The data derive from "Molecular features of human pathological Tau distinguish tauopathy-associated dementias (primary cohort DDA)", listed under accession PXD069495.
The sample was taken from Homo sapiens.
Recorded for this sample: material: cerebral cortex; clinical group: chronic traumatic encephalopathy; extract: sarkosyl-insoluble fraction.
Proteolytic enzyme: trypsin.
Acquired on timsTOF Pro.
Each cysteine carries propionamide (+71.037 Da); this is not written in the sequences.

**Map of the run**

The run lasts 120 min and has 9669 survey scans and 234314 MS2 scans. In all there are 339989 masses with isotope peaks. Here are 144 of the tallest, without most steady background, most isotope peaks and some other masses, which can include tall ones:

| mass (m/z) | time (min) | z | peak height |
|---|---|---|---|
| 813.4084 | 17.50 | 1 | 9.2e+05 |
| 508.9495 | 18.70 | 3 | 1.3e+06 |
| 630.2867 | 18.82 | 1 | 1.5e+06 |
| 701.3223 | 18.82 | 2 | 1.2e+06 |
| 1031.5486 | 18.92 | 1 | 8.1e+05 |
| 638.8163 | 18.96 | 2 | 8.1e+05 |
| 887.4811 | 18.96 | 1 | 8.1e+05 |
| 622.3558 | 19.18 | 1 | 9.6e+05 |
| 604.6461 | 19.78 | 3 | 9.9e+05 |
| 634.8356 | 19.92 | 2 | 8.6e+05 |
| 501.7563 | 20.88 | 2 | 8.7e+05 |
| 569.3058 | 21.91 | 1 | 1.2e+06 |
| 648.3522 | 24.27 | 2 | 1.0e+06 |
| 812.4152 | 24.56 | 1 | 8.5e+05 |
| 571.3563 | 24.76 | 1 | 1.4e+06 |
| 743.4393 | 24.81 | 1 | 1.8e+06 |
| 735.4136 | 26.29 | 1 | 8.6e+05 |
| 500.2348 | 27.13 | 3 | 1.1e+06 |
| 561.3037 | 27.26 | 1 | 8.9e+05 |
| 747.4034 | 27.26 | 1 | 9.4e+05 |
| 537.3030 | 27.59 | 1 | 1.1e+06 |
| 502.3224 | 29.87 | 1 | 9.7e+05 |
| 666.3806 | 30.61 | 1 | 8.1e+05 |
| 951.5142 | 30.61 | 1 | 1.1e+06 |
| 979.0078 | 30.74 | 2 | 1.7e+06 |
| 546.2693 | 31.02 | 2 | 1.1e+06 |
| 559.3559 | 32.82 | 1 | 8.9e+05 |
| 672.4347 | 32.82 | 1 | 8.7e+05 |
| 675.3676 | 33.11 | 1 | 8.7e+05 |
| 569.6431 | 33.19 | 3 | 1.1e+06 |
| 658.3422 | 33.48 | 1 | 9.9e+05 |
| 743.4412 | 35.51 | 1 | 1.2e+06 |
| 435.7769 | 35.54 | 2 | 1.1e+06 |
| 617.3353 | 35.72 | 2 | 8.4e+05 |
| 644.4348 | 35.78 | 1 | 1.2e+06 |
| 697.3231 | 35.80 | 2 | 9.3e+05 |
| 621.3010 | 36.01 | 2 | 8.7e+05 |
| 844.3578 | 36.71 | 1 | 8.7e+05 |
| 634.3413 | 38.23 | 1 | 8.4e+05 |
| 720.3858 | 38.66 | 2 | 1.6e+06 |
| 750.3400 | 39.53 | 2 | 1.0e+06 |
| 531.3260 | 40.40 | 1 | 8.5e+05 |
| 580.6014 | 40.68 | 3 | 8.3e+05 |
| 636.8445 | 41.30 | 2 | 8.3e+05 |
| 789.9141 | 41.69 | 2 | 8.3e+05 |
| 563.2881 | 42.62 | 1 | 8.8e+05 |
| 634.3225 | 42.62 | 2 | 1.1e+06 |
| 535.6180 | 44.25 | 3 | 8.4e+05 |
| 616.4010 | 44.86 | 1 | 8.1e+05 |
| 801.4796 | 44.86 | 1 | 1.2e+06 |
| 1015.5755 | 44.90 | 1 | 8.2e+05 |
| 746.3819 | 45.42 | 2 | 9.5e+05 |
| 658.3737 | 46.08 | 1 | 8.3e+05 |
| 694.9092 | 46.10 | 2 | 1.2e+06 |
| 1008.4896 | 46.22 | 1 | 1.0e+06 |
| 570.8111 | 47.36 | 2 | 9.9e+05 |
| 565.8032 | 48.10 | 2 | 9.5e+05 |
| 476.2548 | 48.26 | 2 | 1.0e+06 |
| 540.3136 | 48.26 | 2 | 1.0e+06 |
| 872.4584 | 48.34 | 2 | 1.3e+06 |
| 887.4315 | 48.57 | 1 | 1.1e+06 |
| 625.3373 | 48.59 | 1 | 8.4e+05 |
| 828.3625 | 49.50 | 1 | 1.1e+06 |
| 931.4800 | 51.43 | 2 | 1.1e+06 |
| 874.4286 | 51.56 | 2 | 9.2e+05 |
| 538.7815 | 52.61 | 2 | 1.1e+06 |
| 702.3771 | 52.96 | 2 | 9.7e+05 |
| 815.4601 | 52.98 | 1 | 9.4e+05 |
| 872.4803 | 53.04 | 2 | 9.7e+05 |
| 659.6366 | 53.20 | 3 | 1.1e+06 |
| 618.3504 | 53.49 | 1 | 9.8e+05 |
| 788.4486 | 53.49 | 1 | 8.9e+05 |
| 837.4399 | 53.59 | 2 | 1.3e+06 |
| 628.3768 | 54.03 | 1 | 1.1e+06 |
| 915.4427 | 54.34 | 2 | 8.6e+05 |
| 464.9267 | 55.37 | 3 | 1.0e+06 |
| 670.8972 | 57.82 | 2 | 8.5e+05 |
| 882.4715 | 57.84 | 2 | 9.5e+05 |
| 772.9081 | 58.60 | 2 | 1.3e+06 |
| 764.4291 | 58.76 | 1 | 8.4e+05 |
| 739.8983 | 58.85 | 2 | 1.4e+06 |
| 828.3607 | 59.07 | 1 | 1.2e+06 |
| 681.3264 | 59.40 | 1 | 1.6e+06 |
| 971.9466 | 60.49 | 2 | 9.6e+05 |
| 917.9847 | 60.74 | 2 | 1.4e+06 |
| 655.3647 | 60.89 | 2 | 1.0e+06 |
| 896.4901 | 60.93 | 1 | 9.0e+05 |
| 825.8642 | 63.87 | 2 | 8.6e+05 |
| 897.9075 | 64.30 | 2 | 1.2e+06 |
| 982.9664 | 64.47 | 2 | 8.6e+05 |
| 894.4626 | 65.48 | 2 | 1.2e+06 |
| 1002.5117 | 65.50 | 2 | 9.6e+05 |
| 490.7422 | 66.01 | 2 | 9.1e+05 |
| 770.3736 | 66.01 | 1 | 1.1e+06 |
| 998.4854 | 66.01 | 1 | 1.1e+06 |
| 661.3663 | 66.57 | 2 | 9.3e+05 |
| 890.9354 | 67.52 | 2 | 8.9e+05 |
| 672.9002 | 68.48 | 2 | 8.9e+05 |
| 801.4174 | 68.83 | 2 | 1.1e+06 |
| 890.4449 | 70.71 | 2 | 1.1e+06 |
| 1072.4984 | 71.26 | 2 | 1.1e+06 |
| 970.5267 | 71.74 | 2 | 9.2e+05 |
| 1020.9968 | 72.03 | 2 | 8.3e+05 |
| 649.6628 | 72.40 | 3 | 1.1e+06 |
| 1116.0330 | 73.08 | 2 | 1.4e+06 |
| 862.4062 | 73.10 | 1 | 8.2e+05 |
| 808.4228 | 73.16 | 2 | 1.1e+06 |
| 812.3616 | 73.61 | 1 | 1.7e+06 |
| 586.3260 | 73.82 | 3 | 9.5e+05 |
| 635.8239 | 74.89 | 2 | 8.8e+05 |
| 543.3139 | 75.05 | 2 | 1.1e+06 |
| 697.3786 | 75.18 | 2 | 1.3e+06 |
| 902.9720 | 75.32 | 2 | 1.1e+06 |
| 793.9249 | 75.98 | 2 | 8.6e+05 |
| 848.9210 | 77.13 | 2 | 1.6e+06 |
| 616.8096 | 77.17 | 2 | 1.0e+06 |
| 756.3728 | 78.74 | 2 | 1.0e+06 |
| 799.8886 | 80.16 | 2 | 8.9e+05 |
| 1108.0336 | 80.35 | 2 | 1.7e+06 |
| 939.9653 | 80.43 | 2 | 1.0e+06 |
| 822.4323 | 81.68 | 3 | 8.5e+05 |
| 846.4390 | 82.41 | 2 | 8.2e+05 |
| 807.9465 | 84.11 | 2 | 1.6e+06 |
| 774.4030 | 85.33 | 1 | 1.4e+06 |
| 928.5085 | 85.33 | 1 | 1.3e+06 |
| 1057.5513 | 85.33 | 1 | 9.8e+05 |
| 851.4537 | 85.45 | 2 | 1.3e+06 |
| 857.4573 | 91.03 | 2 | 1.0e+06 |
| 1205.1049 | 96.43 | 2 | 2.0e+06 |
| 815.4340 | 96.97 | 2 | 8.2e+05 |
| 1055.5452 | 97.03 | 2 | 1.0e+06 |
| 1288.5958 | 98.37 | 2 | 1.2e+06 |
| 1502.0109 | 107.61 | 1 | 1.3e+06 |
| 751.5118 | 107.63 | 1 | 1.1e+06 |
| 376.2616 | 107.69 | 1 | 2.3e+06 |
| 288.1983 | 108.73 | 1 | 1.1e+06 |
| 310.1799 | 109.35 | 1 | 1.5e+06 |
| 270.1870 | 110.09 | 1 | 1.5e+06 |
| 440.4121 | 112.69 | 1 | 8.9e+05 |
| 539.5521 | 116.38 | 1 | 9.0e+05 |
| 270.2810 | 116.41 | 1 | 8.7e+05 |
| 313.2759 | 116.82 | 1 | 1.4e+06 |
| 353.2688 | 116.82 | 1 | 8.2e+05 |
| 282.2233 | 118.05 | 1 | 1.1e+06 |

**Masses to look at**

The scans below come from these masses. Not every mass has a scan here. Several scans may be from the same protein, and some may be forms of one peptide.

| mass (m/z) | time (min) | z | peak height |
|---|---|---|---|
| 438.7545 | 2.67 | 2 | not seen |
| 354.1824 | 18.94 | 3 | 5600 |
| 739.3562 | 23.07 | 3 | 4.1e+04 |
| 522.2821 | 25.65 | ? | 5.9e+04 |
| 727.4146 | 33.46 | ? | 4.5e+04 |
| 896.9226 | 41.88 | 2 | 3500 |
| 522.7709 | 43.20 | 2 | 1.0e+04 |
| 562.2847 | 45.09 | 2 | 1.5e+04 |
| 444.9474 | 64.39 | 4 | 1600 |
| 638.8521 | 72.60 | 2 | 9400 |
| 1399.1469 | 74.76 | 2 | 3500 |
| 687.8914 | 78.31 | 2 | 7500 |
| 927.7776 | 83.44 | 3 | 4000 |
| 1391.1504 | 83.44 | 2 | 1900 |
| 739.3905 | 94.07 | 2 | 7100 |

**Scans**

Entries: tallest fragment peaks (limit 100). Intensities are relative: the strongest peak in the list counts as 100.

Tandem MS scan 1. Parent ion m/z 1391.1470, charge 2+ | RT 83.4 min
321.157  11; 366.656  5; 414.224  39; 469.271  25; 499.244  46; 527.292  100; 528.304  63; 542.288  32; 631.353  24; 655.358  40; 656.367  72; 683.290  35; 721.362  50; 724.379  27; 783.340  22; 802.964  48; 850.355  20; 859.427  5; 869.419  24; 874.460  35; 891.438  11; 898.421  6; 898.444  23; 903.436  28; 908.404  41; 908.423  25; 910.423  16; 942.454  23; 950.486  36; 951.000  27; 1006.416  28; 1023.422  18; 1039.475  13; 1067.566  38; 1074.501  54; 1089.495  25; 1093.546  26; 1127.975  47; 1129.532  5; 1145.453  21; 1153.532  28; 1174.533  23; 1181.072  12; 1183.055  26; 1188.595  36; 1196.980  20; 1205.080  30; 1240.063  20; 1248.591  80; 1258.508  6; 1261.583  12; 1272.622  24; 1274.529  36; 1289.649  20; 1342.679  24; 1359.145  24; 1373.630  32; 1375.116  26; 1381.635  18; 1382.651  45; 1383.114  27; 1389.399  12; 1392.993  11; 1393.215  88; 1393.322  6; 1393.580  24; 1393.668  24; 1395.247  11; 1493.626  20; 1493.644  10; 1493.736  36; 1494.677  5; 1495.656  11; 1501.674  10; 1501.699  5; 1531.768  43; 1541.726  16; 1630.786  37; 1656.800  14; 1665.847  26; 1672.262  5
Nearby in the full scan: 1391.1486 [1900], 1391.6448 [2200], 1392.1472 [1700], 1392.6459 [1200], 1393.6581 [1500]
Likeliest peptide: VWQIQSCSALTGEGVQDGMNWVCK 90%
Peak labels: y2 (321.157), b4 (527.292), b5 (655.358), b6-18 (724.379), b7-18 (898.421), y7 (908.404), y8-17 (1006.416), y8 (1023.422), b9 (1074.501), y22-17^2 (1240.063), y22^2 (1248.591), precursor-17^2 (1382.651), y13 (1493.644), b15 (1630.786)

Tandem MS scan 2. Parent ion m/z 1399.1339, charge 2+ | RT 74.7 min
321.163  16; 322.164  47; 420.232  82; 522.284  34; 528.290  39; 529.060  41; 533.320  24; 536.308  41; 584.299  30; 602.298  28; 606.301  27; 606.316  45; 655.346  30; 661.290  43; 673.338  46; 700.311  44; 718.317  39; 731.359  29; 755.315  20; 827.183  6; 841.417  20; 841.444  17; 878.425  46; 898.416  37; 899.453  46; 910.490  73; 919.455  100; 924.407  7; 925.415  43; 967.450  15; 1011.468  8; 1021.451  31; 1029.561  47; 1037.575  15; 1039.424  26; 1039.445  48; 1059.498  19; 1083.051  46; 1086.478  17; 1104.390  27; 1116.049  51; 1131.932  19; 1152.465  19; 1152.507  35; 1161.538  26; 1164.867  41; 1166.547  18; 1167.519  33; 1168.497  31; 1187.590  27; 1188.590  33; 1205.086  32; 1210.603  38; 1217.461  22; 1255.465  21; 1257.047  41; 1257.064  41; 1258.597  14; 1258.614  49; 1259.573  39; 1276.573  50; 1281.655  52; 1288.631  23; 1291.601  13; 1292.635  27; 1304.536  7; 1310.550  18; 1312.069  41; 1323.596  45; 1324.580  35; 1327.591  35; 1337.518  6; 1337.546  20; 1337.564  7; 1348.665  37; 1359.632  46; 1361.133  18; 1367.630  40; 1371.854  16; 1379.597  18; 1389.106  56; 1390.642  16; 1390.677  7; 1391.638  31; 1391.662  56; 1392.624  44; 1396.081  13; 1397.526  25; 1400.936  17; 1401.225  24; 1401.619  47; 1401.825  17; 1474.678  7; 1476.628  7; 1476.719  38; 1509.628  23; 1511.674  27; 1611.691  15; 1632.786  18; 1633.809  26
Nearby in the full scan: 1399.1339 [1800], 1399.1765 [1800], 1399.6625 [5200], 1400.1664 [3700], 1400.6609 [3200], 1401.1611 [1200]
Against scan 1, the neutral mass is about 15.97 Da heavier. Shared peaks include that scan's b5 and y2. Moved by the same mass: scan 1's y13 to 1509.628.
Likeliest peptide: VWQIQSCSALTGEGVQDGM(+15.99)NWVCK 90%
Peak labels: y2 (321.163), y3 (420.232), y4 (606.301), b5 (655.346), y12-17^2 (718.317), y13^2 (755.315), b7-18 (898.416), y7 (924.407), y8 (1039.424), b10 (1187.590), b10+i (1188.590), y11-64 (1259.573), b11 (1288.631), y11 (1323.596), precursor-17^2 (1390.642), b13 (1474.678), y13 (1509.628)

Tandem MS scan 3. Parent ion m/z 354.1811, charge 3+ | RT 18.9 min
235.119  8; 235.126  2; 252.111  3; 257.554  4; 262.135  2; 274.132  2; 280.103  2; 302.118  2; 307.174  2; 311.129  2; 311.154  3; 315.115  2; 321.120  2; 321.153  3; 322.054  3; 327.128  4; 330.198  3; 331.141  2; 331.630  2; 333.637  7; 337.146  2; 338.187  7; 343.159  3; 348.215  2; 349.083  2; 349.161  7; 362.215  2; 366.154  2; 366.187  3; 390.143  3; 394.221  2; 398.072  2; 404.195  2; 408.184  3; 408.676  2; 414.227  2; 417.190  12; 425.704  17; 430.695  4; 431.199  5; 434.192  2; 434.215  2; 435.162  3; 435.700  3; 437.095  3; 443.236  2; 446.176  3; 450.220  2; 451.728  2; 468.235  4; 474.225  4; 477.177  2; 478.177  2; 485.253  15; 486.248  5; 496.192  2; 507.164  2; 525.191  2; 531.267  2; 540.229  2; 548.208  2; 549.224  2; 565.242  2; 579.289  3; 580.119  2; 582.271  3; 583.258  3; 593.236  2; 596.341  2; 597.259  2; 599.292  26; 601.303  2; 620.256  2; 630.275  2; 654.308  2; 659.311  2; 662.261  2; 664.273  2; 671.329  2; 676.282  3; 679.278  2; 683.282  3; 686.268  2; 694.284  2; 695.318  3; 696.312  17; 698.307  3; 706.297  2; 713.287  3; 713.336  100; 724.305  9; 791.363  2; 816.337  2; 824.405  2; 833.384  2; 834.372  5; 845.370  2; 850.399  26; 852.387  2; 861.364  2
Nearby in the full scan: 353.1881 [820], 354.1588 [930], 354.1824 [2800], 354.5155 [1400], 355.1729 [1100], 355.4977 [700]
Likeliest peptide: IPHNNFYR 99%
Peak labels: PH internal (235.119), HN internal (252.111), y2-17 (321.153), b3-18 (330.198), y2 (338.187), PHN internal (349.161), HNN internal (366.154), y6-17^2 (417.190), y6^2 (425.704), y7^2 (474.225), y3 (485.253), y4-17 (582.271), y4 (599.292), y5-17 (696.312), y5 (713.336), y6-17 (833.384), y6 (850.399)

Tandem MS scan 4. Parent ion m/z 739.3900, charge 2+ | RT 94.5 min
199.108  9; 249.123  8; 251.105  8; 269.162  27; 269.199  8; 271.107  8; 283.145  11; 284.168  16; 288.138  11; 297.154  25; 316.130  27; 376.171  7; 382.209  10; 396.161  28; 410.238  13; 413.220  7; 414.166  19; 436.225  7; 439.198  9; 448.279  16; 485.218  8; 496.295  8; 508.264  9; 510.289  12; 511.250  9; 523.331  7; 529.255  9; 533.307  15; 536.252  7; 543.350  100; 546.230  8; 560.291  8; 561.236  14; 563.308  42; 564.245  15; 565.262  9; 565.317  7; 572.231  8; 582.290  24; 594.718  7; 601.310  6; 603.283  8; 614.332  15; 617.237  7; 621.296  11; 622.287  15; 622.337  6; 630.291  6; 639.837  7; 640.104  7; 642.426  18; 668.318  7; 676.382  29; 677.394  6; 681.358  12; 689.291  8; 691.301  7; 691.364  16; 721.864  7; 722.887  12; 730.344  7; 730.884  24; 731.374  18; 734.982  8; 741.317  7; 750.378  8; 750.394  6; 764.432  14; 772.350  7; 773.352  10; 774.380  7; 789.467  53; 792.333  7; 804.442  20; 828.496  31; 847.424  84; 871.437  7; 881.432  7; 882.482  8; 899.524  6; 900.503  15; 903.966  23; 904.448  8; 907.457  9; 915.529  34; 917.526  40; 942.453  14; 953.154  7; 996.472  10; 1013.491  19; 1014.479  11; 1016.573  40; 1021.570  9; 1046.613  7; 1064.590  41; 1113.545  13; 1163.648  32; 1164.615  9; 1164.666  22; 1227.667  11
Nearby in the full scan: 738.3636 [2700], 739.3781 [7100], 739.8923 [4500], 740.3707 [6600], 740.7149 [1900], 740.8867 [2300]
Likeliest peptide: YSYFQLLDSLTK 99%
Peak labels: b2 (251.105), b3-18 (396.161), b3 (414.166), YFQ internal (439.198), y4 (448.279), b4 (561.236), y5 (563.308), y10^2 (614.332), y6 (676.382), b5 (689.291), y7 (789.467), y8-18 (899.524), y8-17 (900.503), y8 (917.526), y9 (1064.590), y10 (1227.667)

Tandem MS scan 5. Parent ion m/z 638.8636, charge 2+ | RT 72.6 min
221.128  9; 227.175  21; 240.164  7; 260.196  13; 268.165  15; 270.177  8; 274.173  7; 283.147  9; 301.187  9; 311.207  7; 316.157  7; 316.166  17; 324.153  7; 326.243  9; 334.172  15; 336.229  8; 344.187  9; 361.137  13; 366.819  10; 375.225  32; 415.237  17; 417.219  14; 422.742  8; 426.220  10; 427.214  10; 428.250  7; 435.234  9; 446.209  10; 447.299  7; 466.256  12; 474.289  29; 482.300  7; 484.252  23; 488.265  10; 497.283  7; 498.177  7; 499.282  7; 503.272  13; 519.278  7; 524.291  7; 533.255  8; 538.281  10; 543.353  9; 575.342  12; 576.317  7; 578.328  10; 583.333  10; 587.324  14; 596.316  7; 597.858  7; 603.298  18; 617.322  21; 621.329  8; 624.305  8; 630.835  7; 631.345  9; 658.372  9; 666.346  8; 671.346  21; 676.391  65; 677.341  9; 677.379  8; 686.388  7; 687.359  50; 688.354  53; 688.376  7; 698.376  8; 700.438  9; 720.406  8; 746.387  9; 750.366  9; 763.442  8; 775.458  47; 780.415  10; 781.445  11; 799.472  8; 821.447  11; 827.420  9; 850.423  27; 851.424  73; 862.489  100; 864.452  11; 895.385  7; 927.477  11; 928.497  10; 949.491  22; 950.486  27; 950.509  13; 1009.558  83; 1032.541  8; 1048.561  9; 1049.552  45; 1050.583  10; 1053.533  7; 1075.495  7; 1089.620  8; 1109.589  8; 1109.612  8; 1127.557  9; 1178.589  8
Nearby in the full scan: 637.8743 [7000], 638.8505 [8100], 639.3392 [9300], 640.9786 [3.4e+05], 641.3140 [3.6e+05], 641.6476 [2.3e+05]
Likeliest peptide: unidentified

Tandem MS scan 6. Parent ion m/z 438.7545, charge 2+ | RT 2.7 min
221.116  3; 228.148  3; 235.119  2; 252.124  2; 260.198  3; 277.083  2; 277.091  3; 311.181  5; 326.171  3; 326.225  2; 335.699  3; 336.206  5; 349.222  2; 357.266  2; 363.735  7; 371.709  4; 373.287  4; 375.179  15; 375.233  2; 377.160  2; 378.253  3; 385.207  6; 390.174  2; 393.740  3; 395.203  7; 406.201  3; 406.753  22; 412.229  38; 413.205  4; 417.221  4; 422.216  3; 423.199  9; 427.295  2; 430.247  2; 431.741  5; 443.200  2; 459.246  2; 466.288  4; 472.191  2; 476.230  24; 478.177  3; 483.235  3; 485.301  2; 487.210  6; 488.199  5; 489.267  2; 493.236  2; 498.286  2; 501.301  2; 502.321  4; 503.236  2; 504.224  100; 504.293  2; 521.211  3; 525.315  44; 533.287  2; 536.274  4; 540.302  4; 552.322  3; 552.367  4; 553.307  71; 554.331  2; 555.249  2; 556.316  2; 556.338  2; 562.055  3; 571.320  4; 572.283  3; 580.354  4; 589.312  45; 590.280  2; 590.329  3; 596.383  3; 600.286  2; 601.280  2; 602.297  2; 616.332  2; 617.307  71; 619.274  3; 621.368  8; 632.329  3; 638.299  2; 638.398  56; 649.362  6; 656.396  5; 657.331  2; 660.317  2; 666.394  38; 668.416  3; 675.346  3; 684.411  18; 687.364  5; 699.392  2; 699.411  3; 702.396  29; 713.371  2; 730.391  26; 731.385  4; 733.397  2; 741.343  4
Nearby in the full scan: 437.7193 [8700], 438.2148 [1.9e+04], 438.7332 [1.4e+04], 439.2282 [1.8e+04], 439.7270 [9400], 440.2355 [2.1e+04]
Likeliest peptide: RAM(+15.99)ELLK 90%
Peak labels: b2 (228.148), y2 (260.198), b3-64 (311.181), y3 (373.287), b3 (375.179), precursor-64^2 (406.753), precursor-17^2 (430.247), a4 (476.230), y4-17 (485.301), y4 (502.321), b4 (504.224), b5-64 (553.307), a5 (589.312), b5-17 (600.286), b5 (617.307), y5-17 (632.329), y5 (649.362), y6-64 (656.396), b6-64 (666.394), y6-18 (702.396), b6-17 (713.371), b6 (730.391)

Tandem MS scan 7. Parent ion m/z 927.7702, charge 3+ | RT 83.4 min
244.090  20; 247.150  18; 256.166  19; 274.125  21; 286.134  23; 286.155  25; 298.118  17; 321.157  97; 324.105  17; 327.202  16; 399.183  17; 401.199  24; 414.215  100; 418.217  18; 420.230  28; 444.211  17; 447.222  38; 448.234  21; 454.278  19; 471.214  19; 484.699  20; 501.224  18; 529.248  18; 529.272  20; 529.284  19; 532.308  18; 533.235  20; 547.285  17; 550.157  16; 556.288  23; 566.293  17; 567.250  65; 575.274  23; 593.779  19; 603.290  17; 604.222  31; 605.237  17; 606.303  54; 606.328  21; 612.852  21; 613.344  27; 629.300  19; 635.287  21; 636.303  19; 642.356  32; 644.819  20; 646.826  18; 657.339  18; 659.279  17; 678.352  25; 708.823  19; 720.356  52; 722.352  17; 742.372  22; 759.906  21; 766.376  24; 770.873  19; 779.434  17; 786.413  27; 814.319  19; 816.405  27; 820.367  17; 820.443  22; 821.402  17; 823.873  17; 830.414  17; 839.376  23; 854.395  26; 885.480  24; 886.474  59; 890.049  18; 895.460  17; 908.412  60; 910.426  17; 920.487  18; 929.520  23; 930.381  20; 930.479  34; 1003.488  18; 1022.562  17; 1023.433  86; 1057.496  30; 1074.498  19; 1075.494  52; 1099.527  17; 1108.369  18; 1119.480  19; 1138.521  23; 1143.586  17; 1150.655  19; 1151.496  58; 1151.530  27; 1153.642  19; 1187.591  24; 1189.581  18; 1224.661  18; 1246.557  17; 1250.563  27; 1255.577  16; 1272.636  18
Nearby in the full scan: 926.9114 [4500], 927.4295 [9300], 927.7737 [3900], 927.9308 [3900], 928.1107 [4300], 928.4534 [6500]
Same neutral mass as scan 1, in a different charge state and at about the same time. Recurring here: scan 1's b9, y2, y7 and y8.
Likeliest peptide: VWQIQSCSALTGEGVQDGMNWVCK 99%
Peak labels: b2 (286.155), y2 (321.157), b3 (414.215), y3 (420.230), WQIQ internal (556.288), y9-18^2 (567.250), y4 (606.303), y5 (720.356), y15^2 (854.395), y7 (908.412), y8 (1023.433), b9-17 (1057.496), b9 (1074.498), y20-17^2 (1119.480), y9 (1151.496), b10 (1187.591), y10 (1250.563)

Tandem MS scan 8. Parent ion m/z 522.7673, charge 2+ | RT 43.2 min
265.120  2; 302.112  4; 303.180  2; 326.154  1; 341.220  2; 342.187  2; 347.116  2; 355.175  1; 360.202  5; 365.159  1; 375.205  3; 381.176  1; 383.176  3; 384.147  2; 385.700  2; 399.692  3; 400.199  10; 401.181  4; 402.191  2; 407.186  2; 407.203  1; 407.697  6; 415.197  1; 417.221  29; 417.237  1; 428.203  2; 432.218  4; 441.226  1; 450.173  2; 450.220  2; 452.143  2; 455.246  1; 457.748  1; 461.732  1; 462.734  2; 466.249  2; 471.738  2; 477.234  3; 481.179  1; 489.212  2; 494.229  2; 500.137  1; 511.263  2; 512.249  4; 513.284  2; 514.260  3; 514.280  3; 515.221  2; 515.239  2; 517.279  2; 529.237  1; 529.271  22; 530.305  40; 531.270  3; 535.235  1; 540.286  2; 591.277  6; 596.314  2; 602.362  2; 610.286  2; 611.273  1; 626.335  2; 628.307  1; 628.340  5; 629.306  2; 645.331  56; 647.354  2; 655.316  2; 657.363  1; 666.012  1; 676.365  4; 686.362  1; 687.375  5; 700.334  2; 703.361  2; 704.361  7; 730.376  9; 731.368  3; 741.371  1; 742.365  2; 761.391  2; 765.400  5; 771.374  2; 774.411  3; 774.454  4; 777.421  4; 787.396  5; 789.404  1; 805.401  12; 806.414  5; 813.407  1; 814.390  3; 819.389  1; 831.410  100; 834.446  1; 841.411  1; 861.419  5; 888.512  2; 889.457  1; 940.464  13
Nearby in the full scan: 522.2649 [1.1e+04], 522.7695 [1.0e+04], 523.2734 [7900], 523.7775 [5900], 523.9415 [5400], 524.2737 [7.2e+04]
Likeliest peptide: NVWDIGGQR 99%
Peak labels: WD internal (302.112), y2 (303.180), y3-18 (342.187), y3 (360.202), b3-17 (383.176), b3 (400.199), VWD internal (401.181), y7-18^2 (407.203), y7-17^2 (407.697), WDI internal (415.197), y4 (417.221), y5-17 (513.284), precursor-17^2 (514.260), b4 (515.221), y5 (530.305), b5-17 (611.273), b5 (628.307), y6 (645.331), b7 (742.365), y7-18 (813.407), y7-17 (814.390), y7 (831.410)

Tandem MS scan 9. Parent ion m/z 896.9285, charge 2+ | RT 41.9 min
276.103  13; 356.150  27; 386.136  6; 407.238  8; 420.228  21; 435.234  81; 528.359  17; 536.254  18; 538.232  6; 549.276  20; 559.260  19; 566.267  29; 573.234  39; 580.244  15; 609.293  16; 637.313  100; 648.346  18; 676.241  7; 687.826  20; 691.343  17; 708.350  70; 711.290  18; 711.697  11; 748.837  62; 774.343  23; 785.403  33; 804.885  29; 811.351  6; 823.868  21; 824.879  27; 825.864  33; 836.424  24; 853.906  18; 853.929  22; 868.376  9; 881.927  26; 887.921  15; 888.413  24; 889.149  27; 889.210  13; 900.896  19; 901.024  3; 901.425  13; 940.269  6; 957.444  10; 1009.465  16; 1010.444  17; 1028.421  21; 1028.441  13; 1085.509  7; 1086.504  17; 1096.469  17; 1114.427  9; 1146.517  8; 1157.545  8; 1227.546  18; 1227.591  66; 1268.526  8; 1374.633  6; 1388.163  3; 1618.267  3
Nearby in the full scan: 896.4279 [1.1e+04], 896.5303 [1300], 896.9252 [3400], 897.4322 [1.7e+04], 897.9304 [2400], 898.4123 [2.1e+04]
Likeliest peptide: no peptide assigned

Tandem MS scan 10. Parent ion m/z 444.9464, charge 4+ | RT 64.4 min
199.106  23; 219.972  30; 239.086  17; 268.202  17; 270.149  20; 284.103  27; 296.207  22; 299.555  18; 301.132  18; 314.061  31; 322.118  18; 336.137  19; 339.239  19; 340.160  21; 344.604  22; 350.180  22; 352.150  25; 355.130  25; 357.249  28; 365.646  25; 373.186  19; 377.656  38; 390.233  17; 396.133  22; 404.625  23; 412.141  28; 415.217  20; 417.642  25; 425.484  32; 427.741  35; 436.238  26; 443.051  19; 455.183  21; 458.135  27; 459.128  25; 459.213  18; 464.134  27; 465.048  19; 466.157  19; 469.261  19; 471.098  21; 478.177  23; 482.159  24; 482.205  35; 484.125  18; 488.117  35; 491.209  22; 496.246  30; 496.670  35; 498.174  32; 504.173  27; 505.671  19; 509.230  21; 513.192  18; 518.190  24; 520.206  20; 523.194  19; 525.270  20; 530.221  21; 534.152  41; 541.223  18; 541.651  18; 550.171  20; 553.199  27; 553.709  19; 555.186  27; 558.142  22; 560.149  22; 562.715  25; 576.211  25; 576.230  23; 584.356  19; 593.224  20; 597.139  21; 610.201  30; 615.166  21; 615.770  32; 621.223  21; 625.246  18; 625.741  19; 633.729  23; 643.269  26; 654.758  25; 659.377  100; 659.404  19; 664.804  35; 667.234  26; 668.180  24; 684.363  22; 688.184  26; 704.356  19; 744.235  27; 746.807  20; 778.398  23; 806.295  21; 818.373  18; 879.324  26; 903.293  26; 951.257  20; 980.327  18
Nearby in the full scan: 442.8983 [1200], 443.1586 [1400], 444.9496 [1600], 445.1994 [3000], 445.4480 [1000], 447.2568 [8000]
Likeliest peptide: no reliable match

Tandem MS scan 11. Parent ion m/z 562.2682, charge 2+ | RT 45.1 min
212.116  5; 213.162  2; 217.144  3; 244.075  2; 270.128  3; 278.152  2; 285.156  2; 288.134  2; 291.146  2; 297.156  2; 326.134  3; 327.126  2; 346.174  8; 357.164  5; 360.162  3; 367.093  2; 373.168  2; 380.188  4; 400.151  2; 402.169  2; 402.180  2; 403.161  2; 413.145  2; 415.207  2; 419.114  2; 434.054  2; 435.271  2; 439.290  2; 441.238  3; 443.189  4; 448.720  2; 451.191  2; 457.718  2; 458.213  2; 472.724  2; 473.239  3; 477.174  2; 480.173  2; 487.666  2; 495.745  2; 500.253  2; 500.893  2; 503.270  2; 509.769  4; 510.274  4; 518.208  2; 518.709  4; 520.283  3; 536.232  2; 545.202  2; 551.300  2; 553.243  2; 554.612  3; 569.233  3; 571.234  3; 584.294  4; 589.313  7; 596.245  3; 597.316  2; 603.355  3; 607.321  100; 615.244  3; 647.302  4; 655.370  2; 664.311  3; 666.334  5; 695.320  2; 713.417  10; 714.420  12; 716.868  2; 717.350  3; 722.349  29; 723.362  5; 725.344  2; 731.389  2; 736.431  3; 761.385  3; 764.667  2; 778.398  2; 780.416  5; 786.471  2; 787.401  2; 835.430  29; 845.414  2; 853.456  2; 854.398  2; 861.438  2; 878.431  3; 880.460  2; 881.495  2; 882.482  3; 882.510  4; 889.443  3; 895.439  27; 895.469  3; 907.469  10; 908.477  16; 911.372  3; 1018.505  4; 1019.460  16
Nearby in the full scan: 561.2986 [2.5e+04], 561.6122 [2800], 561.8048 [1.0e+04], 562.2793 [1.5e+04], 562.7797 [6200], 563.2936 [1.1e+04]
Likeliest peptide: NCLDPFTSR 90%
Peak labels: y3-17 (346.174), b3 (402.180), LDPF internal (473.239), y4 (510.274), y5-18 (589.313), b5-18 (596.245), y5 (607.321), y6 (722.349), y7 (835.430)

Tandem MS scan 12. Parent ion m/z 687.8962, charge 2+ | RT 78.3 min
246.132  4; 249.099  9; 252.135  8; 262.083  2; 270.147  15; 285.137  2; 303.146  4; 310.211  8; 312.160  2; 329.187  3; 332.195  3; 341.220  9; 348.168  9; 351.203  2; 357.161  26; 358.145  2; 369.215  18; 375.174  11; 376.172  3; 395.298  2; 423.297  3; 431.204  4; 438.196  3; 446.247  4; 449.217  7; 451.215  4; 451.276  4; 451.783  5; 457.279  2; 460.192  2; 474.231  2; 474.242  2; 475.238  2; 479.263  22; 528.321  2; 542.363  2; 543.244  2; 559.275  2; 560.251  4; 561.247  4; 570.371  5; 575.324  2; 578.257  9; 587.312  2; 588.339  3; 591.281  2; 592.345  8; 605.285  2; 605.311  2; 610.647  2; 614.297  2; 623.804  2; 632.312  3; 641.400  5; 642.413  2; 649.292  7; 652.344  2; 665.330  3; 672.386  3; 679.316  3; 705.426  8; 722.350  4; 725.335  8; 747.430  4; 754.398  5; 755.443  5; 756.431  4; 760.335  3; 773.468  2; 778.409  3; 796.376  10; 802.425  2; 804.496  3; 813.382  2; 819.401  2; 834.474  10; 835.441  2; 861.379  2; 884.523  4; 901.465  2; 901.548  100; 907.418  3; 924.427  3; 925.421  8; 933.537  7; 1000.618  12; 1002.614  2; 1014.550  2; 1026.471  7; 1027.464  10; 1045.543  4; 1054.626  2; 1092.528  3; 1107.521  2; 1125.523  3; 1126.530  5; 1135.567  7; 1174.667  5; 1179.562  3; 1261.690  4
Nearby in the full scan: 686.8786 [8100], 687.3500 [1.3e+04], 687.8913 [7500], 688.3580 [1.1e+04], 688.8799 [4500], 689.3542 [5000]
Likeliest peptide: LSCVPVLIFANK 99%
Peak labels: PVL internal (310.211), y3 (332.195), b3-18 (357.161), b3 (375.174), PVLI internal (423.297), y8^2 (451.276), b4 (474.242), y4 (479.263), y5-17 (575.324), y5 (592.345), PVLIFA internal (641.400), b6-18 (652.344), y6 (705.426), y7 (804.496), y8-17 (884.523), y8 (901.548), y9 (1000.618), y10 (1174.667), y11 (1261.690)

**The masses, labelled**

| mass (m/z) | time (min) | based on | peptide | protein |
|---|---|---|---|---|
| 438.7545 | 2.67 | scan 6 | RAM(+15.99)ELLK | RIC8A (or a close relative) |
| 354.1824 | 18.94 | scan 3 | IPHNNFYR | ABHD6 |
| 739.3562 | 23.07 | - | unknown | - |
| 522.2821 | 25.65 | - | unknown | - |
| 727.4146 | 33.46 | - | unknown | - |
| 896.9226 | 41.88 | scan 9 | unknown | - |
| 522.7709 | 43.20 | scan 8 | NVWDIGGQR | ARL3 |
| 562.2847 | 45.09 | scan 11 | NCLDPFTSR | RIC8A |
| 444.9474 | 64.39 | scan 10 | unknown | - |
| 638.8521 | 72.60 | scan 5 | unknown | - |
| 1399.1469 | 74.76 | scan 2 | VWQIQSCSALTGEGVQDGM(+15.99)NWVCK | ARL3 |
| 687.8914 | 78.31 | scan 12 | LSCVPVLIFANK | ARL3 |
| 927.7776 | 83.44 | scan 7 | VWQIQSCSALTGEGVQDGMNWVCK | ARL3 |
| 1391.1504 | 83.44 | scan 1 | VWQIQSCSALTGEGVQDGMNWVCK | ARL3 |
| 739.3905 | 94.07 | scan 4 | YSYFQLLDSLTK | JMJD7 |

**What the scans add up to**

- Scans 1, 2, 7, 8 and 12: 3 peptides of ADP-ribosylation factor-like protein 3 (ARL3, P36405). These scans cover residues 64-72, 116-127 and 152-175 of its 182 residues.
- Scans 6 and 11: 2 peptides of Chaperone Ric-8A (RIC8A, Q9NPQ8). These scans cover residues 78-86 and 220-226 of its 531 residues. 1 of the peptides could also come from a close relative.